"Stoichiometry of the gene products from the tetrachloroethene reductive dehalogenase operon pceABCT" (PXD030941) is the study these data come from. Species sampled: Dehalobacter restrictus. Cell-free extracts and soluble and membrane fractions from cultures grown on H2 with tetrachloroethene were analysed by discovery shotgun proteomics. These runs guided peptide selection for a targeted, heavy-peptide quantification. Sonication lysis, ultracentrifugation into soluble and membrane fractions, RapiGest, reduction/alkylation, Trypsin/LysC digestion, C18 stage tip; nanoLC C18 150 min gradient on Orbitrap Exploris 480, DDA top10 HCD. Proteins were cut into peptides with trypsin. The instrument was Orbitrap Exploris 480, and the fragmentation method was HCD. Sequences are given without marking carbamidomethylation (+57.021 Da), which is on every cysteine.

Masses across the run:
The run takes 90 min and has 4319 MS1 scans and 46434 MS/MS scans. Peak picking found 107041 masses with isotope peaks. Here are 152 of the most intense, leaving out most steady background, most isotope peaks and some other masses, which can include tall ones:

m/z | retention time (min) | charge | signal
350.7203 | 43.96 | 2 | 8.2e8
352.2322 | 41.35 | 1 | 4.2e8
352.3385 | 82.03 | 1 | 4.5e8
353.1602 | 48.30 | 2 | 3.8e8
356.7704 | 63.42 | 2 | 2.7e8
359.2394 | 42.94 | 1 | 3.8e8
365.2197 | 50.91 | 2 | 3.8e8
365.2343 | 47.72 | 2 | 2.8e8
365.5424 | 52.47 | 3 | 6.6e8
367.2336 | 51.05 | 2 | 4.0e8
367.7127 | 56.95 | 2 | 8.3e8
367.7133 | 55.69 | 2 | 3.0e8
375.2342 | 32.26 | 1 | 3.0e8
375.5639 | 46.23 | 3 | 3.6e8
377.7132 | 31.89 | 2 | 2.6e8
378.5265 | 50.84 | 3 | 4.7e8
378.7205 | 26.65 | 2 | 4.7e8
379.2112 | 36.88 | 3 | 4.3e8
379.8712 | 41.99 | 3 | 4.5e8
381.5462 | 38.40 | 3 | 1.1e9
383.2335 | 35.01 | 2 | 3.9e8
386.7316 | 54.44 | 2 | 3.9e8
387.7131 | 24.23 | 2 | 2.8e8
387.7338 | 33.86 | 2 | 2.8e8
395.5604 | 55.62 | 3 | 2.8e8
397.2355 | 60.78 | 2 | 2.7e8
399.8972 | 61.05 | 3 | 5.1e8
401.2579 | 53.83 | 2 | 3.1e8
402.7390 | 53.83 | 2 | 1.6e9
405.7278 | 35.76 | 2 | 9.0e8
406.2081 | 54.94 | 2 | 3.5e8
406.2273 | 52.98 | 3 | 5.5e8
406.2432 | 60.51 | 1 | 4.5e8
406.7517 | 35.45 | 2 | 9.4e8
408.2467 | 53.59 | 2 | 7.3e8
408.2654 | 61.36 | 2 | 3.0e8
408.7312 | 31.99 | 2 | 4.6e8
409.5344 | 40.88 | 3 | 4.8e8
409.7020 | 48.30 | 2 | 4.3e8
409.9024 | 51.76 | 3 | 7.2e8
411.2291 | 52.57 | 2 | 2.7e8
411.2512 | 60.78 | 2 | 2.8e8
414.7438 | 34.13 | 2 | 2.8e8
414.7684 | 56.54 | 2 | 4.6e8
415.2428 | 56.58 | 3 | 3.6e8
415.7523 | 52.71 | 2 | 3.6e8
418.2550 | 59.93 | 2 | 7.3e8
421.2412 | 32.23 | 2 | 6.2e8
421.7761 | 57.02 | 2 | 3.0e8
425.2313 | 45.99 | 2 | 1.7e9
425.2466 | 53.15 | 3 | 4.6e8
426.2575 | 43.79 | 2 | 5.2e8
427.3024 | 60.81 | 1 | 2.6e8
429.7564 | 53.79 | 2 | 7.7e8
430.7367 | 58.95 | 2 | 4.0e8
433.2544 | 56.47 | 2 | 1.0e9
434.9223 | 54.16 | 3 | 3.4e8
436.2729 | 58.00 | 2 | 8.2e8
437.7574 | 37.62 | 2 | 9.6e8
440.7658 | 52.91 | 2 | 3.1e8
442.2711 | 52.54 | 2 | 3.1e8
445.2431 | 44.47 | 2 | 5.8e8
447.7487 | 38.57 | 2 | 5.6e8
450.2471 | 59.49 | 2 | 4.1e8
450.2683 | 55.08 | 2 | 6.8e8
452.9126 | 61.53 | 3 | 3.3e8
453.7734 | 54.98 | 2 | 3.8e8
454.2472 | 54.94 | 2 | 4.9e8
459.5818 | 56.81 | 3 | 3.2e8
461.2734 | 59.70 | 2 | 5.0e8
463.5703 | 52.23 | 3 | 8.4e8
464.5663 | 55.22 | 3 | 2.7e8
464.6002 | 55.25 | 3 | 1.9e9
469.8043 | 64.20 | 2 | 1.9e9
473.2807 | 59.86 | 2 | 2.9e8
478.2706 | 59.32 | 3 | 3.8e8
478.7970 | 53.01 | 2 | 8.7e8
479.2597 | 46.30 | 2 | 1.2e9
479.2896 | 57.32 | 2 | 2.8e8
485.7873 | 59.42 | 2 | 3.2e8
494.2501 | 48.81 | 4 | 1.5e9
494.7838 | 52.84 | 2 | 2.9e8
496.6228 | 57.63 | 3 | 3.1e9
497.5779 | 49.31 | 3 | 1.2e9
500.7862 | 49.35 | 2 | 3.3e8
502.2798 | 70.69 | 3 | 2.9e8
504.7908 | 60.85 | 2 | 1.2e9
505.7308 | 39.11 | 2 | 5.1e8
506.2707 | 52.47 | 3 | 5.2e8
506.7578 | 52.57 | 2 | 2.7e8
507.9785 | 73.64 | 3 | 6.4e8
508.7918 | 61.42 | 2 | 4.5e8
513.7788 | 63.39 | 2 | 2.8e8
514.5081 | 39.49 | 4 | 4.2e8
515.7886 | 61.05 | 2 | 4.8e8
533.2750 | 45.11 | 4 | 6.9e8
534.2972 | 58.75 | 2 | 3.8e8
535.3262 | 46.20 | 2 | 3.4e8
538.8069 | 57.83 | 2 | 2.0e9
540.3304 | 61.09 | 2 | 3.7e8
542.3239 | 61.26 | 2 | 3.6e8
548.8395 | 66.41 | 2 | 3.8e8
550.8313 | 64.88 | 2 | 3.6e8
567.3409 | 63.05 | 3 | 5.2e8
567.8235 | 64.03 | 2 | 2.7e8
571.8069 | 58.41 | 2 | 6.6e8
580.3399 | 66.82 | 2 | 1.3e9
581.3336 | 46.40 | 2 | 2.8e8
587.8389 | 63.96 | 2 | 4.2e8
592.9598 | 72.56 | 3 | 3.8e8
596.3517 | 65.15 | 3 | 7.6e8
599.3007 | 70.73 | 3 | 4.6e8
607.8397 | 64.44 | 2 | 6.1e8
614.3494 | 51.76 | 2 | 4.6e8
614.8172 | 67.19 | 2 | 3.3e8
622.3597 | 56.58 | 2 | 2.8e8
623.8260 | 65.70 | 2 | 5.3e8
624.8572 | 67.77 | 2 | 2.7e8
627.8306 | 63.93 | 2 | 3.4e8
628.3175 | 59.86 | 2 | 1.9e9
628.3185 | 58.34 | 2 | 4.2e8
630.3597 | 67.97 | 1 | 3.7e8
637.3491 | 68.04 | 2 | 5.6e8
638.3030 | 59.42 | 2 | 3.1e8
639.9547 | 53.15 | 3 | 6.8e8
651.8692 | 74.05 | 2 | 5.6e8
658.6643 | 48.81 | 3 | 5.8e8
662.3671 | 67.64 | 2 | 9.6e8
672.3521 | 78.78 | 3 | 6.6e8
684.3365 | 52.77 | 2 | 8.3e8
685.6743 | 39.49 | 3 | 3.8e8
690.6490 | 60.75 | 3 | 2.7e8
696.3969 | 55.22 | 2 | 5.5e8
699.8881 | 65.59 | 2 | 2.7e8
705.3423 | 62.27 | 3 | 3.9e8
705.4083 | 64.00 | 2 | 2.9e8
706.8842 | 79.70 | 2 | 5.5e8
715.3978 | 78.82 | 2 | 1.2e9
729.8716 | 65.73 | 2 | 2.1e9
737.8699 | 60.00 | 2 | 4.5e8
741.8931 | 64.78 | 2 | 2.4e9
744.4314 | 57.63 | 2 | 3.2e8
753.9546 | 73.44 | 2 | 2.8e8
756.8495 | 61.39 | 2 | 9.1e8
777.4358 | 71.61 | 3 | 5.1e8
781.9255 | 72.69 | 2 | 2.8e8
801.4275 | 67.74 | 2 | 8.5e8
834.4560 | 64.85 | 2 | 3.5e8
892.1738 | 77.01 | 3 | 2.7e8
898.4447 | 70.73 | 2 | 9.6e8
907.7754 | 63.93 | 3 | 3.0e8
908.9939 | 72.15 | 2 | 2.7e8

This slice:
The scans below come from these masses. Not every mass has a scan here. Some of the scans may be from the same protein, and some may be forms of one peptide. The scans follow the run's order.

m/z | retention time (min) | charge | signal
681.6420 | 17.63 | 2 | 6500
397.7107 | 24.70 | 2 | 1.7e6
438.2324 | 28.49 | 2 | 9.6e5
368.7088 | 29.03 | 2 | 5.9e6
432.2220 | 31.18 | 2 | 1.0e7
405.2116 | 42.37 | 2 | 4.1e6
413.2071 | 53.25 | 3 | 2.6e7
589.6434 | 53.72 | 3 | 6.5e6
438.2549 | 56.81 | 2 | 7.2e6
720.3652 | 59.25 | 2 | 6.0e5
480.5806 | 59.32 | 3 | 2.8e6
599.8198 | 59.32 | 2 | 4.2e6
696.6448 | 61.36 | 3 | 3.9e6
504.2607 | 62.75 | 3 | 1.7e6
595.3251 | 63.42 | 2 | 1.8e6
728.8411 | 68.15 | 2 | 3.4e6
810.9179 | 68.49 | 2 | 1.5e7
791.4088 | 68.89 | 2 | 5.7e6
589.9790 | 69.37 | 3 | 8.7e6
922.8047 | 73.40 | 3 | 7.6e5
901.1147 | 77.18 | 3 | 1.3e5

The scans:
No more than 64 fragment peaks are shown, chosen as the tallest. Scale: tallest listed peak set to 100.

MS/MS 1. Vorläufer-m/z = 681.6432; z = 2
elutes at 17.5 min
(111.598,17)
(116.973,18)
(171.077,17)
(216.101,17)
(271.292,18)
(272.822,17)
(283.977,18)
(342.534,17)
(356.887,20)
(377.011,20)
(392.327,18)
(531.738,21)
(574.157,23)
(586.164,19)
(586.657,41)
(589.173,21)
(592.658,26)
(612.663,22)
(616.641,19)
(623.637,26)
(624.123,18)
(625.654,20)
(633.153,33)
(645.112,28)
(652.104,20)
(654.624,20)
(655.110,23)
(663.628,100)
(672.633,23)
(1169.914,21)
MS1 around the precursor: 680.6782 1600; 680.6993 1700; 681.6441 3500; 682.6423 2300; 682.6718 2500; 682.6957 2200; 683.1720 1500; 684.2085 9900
Proposed peptide: unassigned

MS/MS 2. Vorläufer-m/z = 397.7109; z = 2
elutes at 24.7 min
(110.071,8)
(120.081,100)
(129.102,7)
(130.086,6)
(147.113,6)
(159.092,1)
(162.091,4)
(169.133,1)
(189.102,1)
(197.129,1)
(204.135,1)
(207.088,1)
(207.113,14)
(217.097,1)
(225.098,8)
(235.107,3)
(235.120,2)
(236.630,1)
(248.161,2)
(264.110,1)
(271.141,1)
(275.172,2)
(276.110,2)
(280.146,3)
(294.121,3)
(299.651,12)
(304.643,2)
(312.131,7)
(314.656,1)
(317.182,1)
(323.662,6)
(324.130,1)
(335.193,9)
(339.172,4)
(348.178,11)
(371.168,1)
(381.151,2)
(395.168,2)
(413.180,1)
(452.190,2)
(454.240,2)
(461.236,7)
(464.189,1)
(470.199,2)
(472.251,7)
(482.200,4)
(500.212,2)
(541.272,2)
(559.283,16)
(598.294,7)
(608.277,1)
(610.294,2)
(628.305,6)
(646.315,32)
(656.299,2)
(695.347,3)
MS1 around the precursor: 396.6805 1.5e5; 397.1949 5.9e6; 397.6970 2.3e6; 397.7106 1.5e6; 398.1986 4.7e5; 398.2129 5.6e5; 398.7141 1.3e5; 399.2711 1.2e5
Proposed peptide: VPHGEAGK, probability 0.99
Protein: DNA-directed RNA polymerase subunit beta (rpoB, A0A857DHC9)
Annotated peaks: 299.65 = y6^2; 348.18 = y7^2; 110.07 = imm H; 129.10 = y1-18; 598.29 = y6; 461.24 = y5; 147.11 = y1; 130.09 = y1-17; 339.17 = y7-18^2; 695.35 = y7; 395.17 = internal HGEA; 275.17 = y3; 204.14 = y2; 169.13 = a2; 197.13 = b2; 324.13 = internal HGE

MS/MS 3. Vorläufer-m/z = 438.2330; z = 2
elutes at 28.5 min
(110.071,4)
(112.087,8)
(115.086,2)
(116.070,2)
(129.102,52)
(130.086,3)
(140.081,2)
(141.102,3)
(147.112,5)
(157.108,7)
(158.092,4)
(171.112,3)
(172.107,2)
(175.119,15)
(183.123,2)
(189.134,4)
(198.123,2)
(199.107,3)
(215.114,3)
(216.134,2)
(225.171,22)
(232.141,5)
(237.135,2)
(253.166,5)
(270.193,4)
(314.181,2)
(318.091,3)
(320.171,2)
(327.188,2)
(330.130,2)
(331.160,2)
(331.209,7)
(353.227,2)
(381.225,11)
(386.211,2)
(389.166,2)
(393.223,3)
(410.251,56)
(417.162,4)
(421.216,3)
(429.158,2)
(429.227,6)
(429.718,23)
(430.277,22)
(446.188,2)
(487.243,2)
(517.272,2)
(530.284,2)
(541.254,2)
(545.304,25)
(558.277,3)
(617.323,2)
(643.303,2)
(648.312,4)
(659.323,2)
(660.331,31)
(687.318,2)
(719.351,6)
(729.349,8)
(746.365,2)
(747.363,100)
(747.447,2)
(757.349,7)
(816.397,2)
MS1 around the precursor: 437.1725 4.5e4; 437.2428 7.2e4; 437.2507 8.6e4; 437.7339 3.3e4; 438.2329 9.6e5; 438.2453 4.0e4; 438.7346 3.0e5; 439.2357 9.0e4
Proposed peptide: KSDDVVGR, probability 0.99
Protein: DNA-directed RNA polymerase subunit beta (rpoB, A0A857DHC9)
Annotated peaks: 747.36 = y7; 660.33 = y6; 545.30 = y5; 429.72 = prec-17^2; 430.28 = y4; 175.12 = y1; 112.09 = imm R-17; 729.35 = y7-18; 157.11 = y1-18; 331.21 = y3; 429.23 = prec-18^2; 232.14 = y2; 158.09 = y1-17; 417.16 = internal SDDV; 318.09 = internal SDD; 215.11 = y2-17; 199.11 = b2-17; 331.16 = b3; 314.18 = y3-17; 198.12 = b2-18; 446.19 = b4; 216.13 = b2; 429.16 = b4-17; 330.13 = internal DDV; 643.30 = y6-17

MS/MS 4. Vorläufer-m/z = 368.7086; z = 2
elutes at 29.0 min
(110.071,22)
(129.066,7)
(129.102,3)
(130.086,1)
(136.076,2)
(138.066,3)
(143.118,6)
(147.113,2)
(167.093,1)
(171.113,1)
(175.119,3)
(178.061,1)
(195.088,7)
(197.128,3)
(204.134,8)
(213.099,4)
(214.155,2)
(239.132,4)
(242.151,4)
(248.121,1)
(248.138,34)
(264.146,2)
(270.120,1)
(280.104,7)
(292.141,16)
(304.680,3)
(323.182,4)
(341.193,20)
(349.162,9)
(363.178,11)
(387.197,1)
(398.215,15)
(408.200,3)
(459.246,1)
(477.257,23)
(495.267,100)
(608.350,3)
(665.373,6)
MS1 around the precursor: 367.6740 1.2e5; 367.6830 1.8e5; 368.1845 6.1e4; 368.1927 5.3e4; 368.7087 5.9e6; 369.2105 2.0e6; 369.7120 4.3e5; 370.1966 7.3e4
Proposed peptide: AGLPGHGK, probability 0.99
Protein: DNA-directed RNA polymerase subunit beta (rpoB, A0A857DHC9)
Annotated peaks: 495.27 = y5; 248.14 = y5^2; 110.07 = imm H; 341.19 = y3; 292.14 = internal PGH; 398.22 = y4; 349.16 = internal PGHG; 204.13 = y2; 195.09 = internal GH; 129.07 = b2; 143.12 = internal GL-28; 665.37 = y7; 242.15 = b3; 323.18 = y3-18; 129.10 = y1-18; 304.68 = y6^2; 608.35 = y6; 147.11 = y1; 214.16 = a3; 130.09 = y1-17; 167.09 = internal GH-28; 171.11 = internal GL

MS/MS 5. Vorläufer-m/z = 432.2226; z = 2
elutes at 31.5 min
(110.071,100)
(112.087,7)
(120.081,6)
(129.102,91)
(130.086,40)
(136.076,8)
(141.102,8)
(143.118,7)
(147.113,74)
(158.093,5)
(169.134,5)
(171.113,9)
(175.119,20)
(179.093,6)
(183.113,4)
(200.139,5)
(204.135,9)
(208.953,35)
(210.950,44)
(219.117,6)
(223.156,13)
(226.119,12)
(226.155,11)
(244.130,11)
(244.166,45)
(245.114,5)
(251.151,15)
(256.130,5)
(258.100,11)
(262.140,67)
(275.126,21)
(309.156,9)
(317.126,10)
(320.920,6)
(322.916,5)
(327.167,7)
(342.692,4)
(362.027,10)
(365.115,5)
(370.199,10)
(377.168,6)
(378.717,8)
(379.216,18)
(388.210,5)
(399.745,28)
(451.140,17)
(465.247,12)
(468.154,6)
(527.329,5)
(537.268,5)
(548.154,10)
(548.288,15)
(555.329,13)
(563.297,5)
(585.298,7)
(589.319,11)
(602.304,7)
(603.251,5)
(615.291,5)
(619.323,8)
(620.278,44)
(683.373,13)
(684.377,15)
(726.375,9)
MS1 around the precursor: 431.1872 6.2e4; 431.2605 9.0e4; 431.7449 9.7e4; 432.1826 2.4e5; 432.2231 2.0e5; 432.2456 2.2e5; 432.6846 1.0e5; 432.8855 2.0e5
Proposed peptide: HHLVDDK, probability 0.99
Protein: DNA-directed RNA polymerase subunit beta (rpoB, A0A857DHC9)
Annotated peaks: 110.07 = imm H; 129.10 = y1-18; 147.11 = y1; 262.14 = y2; 130.09 = y1-17; 275.13 = b2; 465.25 = internal HLVD; 589.32 = y5; 244.13 = y2-18; 370.20 = b3-18; 726.38 = y6; 602.30 = b5; 377.17 = y3; 245.11 = y2-17; 388.21 = b3

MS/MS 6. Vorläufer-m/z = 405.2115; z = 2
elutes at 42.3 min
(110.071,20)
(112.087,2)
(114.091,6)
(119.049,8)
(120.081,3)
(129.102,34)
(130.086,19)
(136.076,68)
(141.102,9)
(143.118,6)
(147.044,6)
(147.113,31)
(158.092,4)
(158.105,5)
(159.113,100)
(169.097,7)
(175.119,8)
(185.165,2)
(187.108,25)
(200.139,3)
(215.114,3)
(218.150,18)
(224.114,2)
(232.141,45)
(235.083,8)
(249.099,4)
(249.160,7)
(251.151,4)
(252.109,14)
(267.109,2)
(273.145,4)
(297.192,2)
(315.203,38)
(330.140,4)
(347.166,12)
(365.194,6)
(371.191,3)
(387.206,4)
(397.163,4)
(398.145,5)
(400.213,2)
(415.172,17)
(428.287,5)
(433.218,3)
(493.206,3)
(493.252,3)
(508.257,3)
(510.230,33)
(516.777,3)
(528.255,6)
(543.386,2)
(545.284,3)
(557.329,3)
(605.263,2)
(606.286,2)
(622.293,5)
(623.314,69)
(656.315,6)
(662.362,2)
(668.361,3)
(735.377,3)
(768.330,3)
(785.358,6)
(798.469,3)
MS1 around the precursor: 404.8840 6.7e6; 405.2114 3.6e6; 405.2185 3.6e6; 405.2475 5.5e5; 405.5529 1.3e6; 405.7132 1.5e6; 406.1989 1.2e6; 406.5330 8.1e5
Proposed peptide: SVLYDGR, probability 0.99
Protein: DNA-directed RNA polymerase subunit beta (rpoB, A0A857DHC9)
Annotated peaks: 159.11 = a2; 623.31 = y5; 136.08 = imm Y; 232.14 = y2; 510.23 = y4; 187.11 = b2; 347.17 = y3; 175.12 = y1; 169.10 = b2-18; 330.14 = y3-17; 158.09 = y1-17; 493.21 = y4-17; 215.11 = y2-17; 606.29 = y5-17; 112.09 = imm R-17

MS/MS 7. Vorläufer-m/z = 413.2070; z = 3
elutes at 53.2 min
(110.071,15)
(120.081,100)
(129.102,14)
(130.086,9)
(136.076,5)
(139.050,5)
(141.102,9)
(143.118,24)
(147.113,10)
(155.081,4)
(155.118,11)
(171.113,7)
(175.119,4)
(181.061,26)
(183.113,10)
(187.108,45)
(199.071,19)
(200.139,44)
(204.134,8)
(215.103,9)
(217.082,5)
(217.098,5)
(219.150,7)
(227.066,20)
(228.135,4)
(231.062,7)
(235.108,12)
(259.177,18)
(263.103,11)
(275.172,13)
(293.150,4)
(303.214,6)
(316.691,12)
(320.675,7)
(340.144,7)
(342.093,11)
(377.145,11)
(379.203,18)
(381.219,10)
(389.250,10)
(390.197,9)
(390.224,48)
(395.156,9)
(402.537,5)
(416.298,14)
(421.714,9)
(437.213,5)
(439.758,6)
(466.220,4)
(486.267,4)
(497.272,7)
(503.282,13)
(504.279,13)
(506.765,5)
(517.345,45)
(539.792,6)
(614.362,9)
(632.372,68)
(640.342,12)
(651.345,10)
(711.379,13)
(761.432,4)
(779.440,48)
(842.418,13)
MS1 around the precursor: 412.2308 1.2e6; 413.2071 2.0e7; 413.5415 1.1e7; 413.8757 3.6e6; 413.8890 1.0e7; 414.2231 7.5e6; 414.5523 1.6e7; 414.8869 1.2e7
Proposed peptide: EDDVFDTLRK, probability 0.99
Protein: DNA-directed RNA polymerase subunit beta (rpoB, A0A857DHC9)
Annotated peaks: 120.08 = imm F; 632.37 = y5; 390.22 = y6^2; 779.44 = y6; 187.11 = internal DV-28; 517.35 = y4; 200.14 = y3-17^2; 227.07 = b2-18; 259.18 = y4^2; 129.10 = y1-18; 416.30 = y3; 235.11 = internal FD-28; 316.69 = y5^2; 263.10 = internal FD; 342.09 = b3-18; 147.11 = y1; 381.22 = y6-18^2; 614.36 = y5-18; 130.09 = y1-17; 215.10 = internal DV; 231.06 = internal DD; 497.27 = y8^2; 439.76 = y7^2; 303.21 = y2; 217.08 = a2; 486.27 = internal DTLR; 761.43 = y6-18
Probably co-isolated: NIGIMAHIDAGK, 3+, precursor 413.89. Ions: 204.13 = y2; 228.14 = b2; 275.17 = y3; 390.20 = y4; 503.28 = y5; 640.34 = y6; 711.38 = y7; 842.42 = y8

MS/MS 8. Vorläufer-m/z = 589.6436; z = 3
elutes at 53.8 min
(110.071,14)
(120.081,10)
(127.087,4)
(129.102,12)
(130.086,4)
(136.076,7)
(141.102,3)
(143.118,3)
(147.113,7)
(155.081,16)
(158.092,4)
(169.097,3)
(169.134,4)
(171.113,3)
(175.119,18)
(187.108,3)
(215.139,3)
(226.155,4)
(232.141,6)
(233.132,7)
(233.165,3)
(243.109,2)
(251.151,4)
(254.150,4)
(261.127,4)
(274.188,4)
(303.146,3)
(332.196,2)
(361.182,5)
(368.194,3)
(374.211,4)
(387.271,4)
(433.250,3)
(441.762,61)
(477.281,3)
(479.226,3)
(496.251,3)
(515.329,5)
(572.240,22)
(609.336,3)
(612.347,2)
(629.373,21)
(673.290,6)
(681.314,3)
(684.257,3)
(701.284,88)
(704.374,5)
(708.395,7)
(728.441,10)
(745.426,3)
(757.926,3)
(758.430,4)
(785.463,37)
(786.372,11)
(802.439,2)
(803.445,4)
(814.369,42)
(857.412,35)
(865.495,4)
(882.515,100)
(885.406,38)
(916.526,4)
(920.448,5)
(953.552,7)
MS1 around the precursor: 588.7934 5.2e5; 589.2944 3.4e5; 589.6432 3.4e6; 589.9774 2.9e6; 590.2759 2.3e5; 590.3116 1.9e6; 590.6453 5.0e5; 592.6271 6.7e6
Proposed peptide: RENGDELAPGVNQLVR, probability 0.99
Protein: DNA-directed RNA polymerase subunit beta (rpoB, A0A857DHC9)
Annotated peaks: 882.52 = y8; 701.28 = b6; 441.76 = y8^2; 814.37 = b7; 885.41 = b8; 785.46 = y7; 857.41 = a8; 572.24 = b5; 629.37 = y5; 175.12 = y1; 155.08 = internal PG; 786.37 = a7; 728.44 = y6; 953.55 = y9; 673.29 = a6; 515.33 = y4; 865.50 = y8-17; 387.27 = y3; 158.09 = y1-17; 254.15 = internal PGV; 274.19 = y2; 127.09 = internal PG-28; 684.26 = b6-17; 141.10 = internal AP-28; 433.25 = y8-17^2; 368.19 = internal PGVN; 496.25 = internal PGVNQ; 477.28 = y9^2; 169.10 = internal AP; 609.34 = internal PGVNQL; 243.11 = internal NQ; 612.35 = y5-17

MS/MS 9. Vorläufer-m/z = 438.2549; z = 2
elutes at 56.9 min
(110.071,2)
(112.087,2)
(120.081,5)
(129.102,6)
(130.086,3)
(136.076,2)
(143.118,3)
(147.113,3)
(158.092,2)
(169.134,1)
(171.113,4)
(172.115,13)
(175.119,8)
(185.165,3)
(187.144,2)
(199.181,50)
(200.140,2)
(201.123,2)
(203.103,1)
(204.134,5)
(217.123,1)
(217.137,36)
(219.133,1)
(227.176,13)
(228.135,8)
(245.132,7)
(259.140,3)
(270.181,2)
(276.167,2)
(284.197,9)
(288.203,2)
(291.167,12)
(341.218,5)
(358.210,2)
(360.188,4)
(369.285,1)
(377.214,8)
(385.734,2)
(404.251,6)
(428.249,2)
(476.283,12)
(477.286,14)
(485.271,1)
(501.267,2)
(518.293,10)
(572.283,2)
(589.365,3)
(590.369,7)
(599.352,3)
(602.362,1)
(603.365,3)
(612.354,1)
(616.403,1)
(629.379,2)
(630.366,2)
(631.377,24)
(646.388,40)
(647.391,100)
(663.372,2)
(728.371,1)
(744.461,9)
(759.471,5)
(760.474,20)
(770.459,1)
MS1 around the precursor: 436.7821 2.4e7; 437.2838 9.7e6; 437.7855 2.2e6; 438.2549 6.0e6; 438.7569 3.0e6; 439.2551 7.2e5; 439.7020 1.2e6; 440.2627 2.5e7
Proposed peptide: MLLNLSGK, probability 0.99
Protein: dTTP/UTP pyrophosphatase (GQ588_12940, A0A857DL79)
Annotated peaks: 217.14 = a2; 631.38 = y6; 291.17 = y3; 518.29 = y5; 744.46 = y7; 245.13 = b2; 129.10 = y1-18; 404.25 = y4; 204.13 = y2; 341.22 = internal LLN; 147.11 = y1; 130.09 = y1-17; 501.27 = y5-17; 428.25 = internal LNLS
Probably co-isolated: LLGLVTTR, 2+, precursor 436.78. Ions: 175.12 = y1; 227.18 = b2; 276.17 = y2; 284.20 = b3; 377.21 = y3; 476.28 = y4; 589.37 = y5; 646.39 = y6; 759.47 = y7

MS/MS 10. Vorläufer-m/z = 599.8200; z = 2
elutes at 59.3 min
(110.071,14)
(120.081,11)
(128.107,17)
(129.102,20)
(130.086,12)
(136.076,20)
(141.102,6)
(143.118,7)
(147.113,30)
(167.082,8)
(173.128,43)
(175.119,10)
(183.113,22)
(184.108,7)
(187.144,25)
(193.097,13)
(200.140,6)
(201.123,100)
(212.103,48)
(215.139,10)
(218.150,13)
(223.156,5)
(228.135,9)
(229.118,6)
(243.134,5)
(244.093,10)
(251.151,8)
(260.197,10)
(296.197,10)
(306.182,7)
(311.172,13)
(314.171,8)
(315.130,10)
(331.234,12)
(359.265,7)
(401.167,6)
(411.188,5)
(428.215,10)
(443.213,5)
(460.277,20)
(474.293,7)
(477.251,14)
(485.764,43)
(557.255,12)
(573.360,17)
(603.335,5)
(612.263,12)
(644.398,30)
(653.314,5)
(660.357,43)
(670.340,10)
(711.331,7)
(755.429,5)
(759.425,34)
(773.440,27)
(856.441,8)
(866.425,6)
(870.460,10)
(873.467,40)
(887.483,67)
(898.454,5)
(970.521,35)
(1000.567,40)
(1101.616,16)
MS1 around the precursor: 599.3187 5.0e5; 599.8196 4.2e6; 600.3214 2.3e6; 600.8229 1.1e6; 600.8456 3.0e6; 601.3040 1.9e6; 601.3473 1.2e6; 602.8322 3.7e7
Proposed peptide: DIPNVGEDVLK, probability 0.99
Protein: DNA-directed RNA polymerase subunit beta (rpoB, A0A857DHC9)
Annotated peaks: 201.12 = a2; 660.36 = y6; 485.76 = y9^2; 873.47 = y8; 970.52 = y9; 759.43 = y7; 147.11 = y1; 129.10 = y1-18; 477.25 = y9-17^2; 311.17 = internal PNV; 130.09 = y1-17; 612.26 = internal PNVGED; 260.20 = y2; 856.44 = y8-17; 474.29 = y4; 359.27 = y3; 229.12 = b2; 401.17 = internal VGED; 603.34 = y5

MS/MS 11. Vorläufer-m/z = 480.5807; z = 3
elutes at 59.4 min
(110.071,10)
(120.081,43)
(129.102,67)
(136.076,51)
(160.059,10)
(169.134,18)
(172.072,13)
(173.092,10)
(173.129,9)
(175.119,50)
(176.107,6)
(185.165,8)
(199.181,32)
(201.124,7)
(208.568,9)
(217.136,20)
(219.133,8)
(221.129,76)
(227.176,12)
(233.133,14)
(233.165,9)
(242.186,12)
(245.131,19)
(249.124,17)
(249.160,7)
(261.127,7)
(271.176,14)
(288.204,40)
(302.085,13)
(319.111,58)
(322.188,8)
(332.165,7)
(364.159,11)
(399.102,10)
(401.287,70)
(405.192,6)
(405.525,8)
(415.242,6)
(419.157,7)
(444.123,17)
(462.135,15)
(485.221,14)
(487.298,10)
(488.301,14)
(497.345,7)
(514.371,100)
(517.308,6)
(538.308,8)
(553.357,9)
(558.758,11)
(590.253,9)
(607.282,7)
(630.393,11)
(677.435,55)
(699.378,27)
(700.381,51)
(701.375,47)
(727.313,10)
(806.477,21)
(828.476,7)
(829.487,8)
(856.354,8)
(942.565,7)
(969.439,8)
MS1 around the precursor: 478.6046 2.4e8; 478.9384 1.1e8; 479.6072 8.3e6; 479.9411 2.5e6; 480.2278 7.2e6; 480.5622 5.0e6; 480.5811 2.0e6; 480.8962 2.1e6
Proposed peptide: LIPFLEHDDANR, probability 0.95
Protein: DNA-directed RNA polymerase subunit beta (rpoB, A0A857DHC9)
Annotated peaks: 175.12 = y1; 120.08 = imm F; 199.18 = a2; 485.22 = y8^2; 227.18 = b2; 558.76 = y9^2; 364.16 = y6^2; 727.31 = y6; 110.07 = imm H; 590.25 = y5; 969.44 = y8; 856.35 = y7; 405.53 = y10^3+i; 607.28 = y10^2; 405.19 = y10^3

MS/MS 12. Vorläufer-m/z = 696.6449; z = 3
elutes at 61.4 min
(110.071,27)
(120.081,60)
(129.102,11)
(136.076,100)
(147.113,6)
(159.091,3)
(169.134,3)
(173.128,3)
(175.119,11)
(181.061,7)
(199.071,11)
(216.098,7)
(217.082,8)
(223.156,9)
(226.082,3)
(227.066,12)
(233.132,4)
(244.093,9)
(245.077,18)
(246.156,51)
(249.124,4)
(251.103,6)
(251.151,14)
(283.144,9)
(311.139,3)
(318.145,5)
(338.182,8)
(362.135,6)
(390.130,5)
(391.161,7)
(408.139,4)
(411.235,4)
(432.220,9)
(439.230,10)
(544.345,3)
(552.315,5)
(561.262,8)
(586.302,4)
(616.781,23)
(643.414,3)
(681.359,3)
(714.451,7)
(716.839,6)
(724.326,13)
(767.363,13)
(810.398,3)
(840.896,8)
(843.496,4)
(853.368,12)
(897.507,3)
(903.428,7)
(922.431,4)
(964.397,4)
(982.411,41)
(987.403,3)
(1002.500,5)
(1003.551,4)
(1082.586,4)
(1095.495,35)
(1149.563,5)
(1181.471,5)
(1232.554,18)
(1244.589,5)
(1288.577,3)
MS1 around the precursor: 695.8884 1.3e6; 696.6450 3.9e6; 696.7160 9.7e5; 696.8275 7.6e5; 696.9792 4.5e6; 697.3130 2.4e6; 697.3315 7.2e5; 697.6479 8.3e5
Proposed peptide: EDYFTSIHIEEYEADAR, probability 0.99
Protein: DNA-directed RNA polymerase subunit beta (rpoB, A0A857DHC9)
Annotated peaks: 136.08 = imm Y; 120.08 = imm F; 246.16 = y2; 982.41 = y8; 1095.50 = y9; 110.07 = imm H; 616.78 = y10^2; 245.08 = b2; 1232.55 = y10; 251.15 = internal IH; 767.36 = y13^2; 724.33 = y6; 227.07 = b2-18; 853.37 = y7; 175.12 = y1; 439.23 = internal TSIH; 283.14 = internal YF-28; 432.22 = y4; 223.16 = internal IH-28; 840.90 = y14^2; 217.08 = a2; 561.26 = y5; 338.18 = internal SIH; 716.84 = y12^2; 390.13 = b3-18; 922.43 = y15^2; 249.12 = internal FT; 964.40 = y8-18; 408.14 = b3; 311.14 = internal YF
Probably co-isolated: KPLIGSATEANYEAVVNLAK, 3+, precursor 696.72. Ions: 147.11 = y1; 544.35 = y5; 643.41 = y6; 714.45 = y7; 843.50 = y8; 897.51 = b9; 1082.59 = b11

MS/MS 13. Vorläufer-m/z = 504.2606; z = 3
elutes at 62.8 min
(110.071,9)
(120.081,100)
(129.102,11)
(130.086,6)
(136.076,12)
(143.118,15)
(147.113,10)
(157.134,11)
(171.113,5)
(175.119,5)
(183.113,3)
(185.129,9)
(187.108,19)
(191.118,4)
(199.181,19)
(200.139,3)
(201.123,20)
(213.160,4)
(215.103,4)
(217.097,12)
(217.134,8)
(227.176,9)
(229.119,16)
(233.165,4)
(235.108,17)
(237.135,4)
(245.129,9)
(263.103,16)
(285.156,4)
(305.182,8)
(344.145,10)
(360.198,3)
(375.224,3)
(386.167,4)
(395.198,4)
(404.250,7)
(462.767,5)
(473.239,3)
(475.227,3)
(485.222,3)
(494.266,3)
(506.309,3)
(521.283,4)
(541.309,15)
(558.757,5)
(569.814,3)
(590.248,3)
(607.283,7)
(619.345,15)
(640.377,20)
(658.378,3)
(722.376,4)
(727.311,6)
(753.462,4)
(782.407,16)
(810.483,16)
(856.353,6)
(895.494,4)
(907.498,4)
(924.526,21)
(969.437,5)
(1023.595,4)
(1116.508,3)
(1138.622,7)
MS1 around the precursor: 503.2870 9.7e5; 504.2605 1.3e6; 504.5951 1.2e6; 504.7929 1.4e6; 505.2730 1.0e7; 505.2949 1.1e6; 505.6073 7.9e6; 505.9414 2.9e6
Against scan 11, the neutral mass is about 71.04 Da heavier. Recurring here: that scan's y1, y5, y6, y7, y8, y8^2, y9^2 and y10^2.
Proposed peptide: ALIPFLEHDDANR, probability 0.99
Protein: DNA-directed RNA polymerase subunit beta (rpoB, A0A857DHC9)
Annotated peaks: 120.08 = imm F; 157.13 = a2; 185.13 = b2; 110.07 = imm H; 607.28 = y10^2; 727.31 = y6; 856.35 = y7; 558.76 = y9^2; 969.44 = y8; 175.12 = y1; 475.23 = y4; 360.20 = y3; 590.25 = y5; 1116.51 = y9; 485.22 = y8^2

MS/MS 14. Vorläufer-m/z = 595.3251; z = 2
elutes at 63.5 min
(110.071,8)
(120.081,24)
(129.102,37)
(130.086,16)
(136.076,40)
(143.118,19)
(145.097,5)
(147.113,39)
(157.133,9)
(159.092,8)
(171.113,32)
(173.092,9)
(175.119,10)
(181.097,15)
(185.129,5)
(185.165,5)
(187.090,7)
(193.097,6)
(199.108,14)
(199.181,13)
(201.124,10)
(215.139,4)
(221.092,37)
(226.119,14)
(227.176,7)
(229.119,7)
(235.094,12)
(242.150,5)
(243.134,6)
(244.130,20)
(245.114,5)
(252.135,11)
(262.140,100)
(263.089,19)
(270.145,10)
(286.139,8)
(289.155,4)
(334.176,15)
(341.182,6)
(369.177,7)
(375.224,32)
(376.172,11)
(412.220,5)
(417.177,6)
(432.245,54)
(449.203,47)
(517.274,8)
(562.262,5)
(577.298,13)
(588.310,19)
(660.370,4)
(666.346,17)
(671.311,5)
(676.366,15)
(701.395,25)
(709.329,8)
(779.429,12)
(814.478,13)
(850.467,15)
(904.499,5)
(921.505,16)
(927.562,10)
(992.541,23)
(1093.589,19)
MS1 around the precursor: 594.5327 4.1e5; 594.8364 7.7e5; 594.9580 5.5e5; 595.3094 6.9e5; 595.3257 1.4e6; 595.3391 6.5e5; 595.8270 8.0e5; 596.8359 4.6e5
Proposed peptide: MMLILASASPR, probability 0.90
Protein: dTTP/UTP pyrophosphatase (GQ588_12940, A0A857DL79)
Annotated peaks: 701.40 = y7; 263.09 = b2; 588.31 = y6; 814.48 = y8; 235.09 = a2; 376.17 = b3; 175.12 = y1; 927.56 = y9; 517.27 = y5

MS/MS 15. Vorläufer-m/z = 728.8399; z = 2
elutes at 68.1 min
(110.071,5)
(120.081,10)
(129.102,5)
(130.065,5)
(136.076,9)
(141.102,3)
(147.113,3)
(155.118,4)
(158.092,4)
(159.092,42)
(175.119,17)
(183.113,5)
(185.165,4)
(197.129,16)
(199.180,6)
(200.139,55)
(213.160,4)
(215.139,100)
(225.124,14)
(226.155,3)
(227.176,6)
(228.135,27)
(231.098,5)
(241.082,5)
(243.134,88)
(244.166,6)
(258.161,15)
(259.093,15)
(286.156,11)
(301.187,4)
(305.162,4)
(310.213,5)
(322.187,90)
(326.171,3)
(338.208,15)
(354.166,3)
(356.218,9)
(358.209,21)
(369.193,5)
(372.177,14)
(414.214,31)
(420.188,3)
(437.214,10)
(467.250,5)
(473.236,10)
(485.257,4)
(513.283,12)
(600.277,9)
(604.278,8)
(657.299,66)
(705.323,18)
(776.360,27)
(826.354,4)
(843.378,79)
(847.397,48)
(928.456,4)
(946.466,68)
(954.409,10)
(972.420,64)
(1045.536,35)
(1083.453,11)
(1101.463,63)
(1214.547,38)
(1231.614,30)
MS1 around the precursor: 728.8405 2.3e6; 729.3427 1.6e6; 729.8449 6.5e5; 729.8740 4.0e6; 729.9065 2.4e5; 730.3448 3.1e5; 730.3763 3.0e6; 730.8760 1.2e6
Proposed peptide: ELLEEWGYDFR, probability 0.99
Protein: dTTP/UTP pyrophosphatase (GQ588_12940, A0A857DL79)
Annotated peaks: 215.14 = a2; 322.19 = y2; 243.13 = b2; 843.38 = y6; 657.30 = y5; 972.42 = y7; 1101.46 = y8; 159.09 = imm W; 1214.55 = y9; 175.12 = y1; 338.21 = b3-18; 259.09 = internal EE; 372.18 = internal LEE; 225.12 = b2-18; 1083.45 = y8-18; 437.21 = y3; 120.08 = imm F; 954.41 = y7-18; 356.22 = b3; 136.08 = imm Y; 600.28 = y4; 199.18 = internal LL-28; 227.18 = internal LL; 241.08 = internal EE-18; 467.25 = b4-18; 231.10 = internal EE-28; 485.26 = b4; 305.16 = y2-17; 158.09 = y1-17; 826.35 = y6-17; 354.17 = internal LEE-18; 420.19 = y3-17

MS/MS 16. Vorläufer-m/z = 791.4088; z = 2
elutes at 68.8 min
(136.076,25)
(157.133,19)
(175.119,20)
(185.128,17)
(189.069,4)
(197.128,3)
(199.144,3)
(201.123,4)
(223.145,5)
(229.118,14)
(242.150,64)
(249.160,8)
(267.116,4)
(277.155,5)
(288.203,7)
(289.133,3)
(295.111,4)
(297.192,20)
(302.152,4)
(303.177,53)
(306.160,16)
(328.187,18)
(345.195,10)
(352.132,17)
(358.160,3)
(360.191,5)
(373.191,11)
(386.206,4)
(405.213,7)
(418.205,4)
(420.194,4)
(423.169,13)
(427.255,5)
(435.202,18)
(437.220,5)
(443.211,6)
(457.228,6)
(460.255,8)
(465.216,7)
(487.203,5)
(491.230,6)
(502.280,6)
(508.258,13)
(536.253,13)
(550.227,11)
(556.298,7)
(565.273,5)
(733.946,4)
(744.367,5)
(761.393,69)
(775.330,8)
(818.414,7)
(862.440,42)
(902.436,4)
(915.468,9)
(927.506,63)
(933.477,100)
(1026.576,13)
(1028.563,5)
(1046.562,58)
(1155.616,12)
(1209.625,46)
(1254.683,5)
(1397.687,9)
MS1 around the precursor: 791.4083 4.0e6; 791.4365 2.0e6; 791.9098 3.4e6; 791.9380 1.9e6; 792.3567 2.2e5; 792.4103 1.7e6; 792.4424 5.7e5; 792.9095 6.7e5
Proposed peptide: ALGMYIATPVFDGAR, probability 0.99
Protein: DNA-directed RNA polymerase subunit beta (rpoB, A0A857DHC9)
Annotated peaks: 933.48 = y9; 761.39 = y7; 242.15 = b3; 1046.56 = y10; 303.18 = y3; 1209.63 = y11; 862.44 = y8; 136.08 = imm Y; 175.12 = y1; 157.13 = a2; 185.13 = b2; 352.13 = internal GMY; 536.25 = b5; 508.26 = a5; 373.19 = b4; 345.20 = a4; 915.47 = y9-18; 1397.69 = y13; 249.16 = internal YI-28; 465.22 = internal LGMY; 565.27 = y5; 744.37 = y7-17; 277.16 = internal YI; 295.11 = internal MY; 189.07 = internal GM; 267.12 = internal MY-28; 418.21 = y4; 302.15 = internal LGM; 197.13 = internal PV
Probably co-isolated: LDVVEVPTNLPMVR, 2+, precursor 791.44. Ions: 229.12 = b2; 328.19 = b3; 427.26 = b4; 502.28 = y4; 556.30 = b5; 927.51 = y8; 1026.58 = y9; 1155.62 = y10; 1254.68 = y11

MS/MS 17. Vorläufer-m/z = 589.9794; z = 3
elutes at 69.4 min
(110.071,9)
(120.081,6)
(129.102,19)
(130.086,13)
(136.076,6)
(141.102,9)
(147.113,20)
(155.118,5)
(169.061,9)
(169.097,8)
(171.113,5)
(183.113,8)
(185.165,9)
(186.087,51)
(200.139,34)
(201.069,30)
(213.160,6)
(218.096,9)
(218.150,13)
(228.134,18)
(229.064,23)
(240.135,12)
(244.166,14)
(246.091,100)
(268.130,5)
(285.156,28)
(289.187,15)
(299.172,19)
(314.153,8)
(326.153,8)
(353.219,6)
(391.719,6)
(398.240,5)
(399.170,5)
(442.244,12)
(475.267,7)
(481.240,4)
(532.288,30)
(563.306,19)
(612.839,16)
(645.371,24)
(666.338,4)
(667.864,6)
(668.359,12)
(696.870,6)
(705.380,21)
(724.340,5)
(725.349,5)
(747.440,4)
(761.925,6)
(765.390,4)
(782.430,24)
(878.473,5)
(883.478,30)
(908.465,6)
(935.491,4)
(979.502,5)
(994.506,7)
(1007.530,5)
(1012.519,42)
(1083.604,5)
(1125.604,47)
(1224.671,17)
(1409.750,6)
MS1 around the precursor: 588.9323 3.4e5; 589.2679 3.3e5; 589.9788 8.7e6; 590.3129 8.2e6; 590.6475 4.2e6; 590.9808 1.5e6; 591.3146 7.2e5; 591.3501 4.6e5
Proposed peptide: MNIGQVLETHLGWAAK, probability 0.99
Protein: DNA-directed RNA polymerase subunit beta (rpoB, A0A857DHC9)
Annotated peaks: 246.09 = b2; 186.09 = internal GQ; 1125.60 = y10; 1012.52 = y9; 200.14 = y2-18; 883.48 = y8; 532.29 = y5; 285.16 = internal NIG; 645.37 = y6; 782.43 = y7; 229.06 = b2-17; 705.38 = y13^2; 147.11 = y1; 299.17 = internal IGQ; 129.10 = y1-18; 563.31 = y10^2; 228.13 = internal NI; 1224.67 = y11; 612.84 = y11^2; 289.19 = y3; 130.09 = y1-17; 218.15 = y2; 668.36 = y12-17^2; 442.24 = y8^2; 110.07 = imm H; 218.10 = a2; 185.17 = internal VL-28; 475.27 = y4; 994.51 = y9-18; 391.72 = y7^2; 213.16 = internal VL; 667.86 = y12-18^2; 1409.75 = y13; 696.87 = y13-17^2; 761.93 = y14^2; 398.24 = internal IGQV; 171.11 = internal IG; 399.17 = b4-17; 481.24 = internal LETH

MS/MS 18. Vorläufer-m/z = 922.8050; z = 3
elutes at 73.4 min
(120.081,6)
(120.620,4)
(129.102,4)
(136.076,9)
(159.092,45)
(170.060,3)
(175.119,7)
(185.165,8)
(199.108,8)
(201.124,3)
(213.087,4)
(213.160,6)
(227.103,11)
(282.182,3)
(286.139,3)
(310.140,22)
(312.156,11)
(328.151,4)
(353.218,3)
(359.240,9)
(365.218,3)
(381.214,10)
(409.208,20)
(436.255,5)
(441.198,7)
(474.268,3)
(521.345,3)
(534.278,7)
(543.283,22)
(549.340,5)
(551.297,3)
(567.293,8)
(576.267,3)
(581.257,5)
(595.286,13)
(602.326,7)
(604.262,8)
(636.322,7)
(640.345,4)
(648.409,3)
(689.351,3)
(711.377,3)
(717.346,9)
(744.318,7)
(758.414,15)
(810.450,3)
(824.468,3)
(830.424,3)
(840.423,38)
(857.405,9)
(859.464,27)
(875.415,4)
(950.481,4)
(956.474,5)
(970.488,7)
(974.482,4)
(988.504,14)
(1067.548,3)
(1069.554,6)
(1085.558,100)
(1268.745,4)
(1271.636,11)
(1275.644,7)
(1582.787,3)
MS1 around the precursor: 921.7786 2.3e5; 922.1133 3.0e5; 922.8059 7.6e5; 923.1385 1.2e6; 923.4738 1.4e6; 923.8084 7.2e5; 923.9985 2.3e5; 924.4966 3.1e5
Proposed peptide: LVSAPVDEYLPPDVWPETGVQDLAR, probability 0.99
Protein: dTTP/UTP pyrophosphatase (GQ588_12940, A0A857DL79)
Annotated peaks: 1085.56 = y10; 159.09 = imm W; 840.42 = y15^2; 859.46 = y8; 310.14 = internal PPD; 543.28 = y10^2; 409.21 = internal PPDV; 758.41 = y7; 988.50 = y9; 595.29 = internal PPDVW; 1271.64 = y11; 312.16 = internal PVD; 227.10 = internal PE; 359.24 = y3; 136.08 = imm Y; 717.35 = internal PVDEYL; 185.17 = a2; 604.26 = internal PVDEY; 199.11 = internal PE-28; 175.12 = y1; 970.49 = y9-18; 636.32 = y11^2; 602.33 = y5; 534.28 = y10-18^2; 441.20 = internal PVDE; 213.16 = b2; 1069.55 = b10-18; 549.34 = b6-18; 956.47 = b9-18; 213.09 = internal PD; 974.48 = b9; 328.15 = internal PET; 282.18 = b3-18; 474.27 = y4; 1067.55 = y10-18; 1582.79 = y14; 353.22 = b4-18

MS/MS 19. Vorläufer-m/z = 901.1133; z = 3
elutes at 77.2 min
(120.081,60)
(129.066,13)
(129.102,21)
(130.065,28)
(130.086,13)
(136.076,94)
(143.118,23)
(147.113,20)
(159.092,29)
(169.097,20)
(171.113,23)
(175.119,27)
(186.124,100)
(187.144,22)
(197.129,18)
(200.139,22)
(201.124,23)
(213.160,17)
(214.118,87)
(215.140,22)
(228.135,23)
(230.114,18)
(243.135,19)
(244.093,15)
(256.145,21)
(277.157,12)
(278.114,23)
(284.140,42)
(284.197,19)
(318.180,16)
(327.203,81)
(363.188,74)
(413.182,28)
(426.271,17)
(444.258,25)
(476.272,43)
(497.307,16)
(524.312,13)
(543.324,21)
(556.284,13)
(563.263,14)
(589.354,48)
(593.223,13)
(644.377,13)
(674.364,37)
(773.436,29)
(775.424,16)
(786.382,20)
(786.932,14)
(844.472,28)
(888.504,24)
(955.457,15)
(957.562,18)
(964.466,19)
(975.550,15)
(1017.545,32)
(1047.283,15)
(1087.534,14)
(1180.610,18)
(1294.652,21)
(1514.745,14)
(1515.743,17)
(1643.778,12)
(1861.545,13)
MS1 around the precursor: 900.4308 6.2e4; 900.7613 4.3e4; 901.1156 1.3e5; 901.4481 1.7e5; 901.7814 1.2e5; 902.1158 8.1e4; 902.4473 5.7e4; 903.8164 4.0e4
Proposed peptide: NVLVAFMPWEGYNYEDAILISEK, probability 0.99
Protein: DNA-directed RNA polymerase subunit beta (rpoB, A0A857DHC9)
Annotated peaks: 186.12 = a2; 136.08 = imm Y; 214.12 = b2; 327.20 = b3; 363.19 = y3; 120.08 = imm F; 589.35 = y5; 476.27 = y4; 284.14 = internal PW; 1017.55 = y9; 159.09 = imm W; 413.18 = internal PWE; 888.50 = y8; 143.12 = internal VA-28; 201.12 = internal IS; 278.11 = internal YN; 171.11 = internal VA; 129.10 = y1-18; 1294.65 = y11; 256.15 = internal PW-28; 147.11 = y1; 284.20 = internal LVA; 1180.61 = y10; 213.16 = internal VL; 426.27 = b4; 1515.74 = y13+i; 318.18 = internal VAF; 497.31 = b5; 775.42 = b7; 1514.75 = y13; 644.38 = b6; 130.09 = y1-17; 1643.78 = y14

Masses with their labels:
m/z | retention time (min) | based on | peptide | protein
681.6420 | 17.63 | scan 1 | unknown | -
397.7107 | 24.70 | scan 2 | VPHGEAGK | rpoB
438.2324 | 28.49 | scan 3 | KSDDVVGR | rpoB
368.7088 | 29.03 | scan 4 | AGLPGHGK | rpoB
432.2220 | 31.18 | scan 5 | HHLVDDK | rpoB
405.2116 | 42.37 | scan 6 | SVLYDGR | rpoB
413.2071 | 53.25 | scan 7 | EDDVFDTLRK | rpoB
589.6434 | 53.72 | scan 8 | RENGDELAPGVNQLVR | rpoB
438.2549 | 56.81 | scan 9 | MLLNLSGK | dTTP/UTP pyrophosphatase (A0A857DL79)
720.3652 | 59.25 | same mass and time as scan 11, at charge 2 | LIPFLEHDDANR | rpoB
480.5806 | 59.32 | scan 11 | LIPFLEHDDANR | rpoB
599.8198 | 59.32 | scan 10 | DIPNVGEDVLK | rpoB
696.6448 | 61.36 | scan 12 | EDYFTSIHIEEYEADAR | rpoB
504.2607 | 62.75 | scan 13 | ALIPFLEHDDANR | rpoB
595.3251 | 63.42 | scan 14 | MMLILASASPR | dTTP/UTP pyrophosphatase (A0A857DL79)
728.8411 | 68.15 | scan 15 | ELLEEWGYDFR | dTTP/UTP pyrophosphatase (A0A857DL79)
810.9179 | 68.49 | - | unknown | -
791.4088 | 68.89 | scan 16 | ALGMYIATPVFDGAR | rpoB
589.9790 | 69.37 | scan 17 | MNIGQVLETHLGWAAK | rpoB
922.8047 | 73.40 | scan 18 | LVSAPVDEYLPPDVWPETGVQDLAR | dTTP/UTP pyrophosphatase (A0A857DL79)
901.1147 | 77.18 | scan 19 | NVLVAFMPWEGYNYEDAILISEK | rpoB

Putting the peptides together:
- Scans 2, 3, 4, 5, 6, 7, 8, 10, 11, 12, 13, 16, 17 and 19: 14 peptides of DNA-directed RNA polymerase subunit beta (rpoB, A0A857DHC9). These scans cover residues 534-546, 660-682, 686-702, 714-724, 781-788, 797-812, 868-923, 943-949 and 1001-1008 of its 1146 residues.
- Scans 9, 14, 15 and 18: 4 peptides of dTTP/UTP pyrophosphatase (GQ588_12940, A0A857DL79). These scans cover residues 1-11, 14-49 and 96-103 of its 201 residues.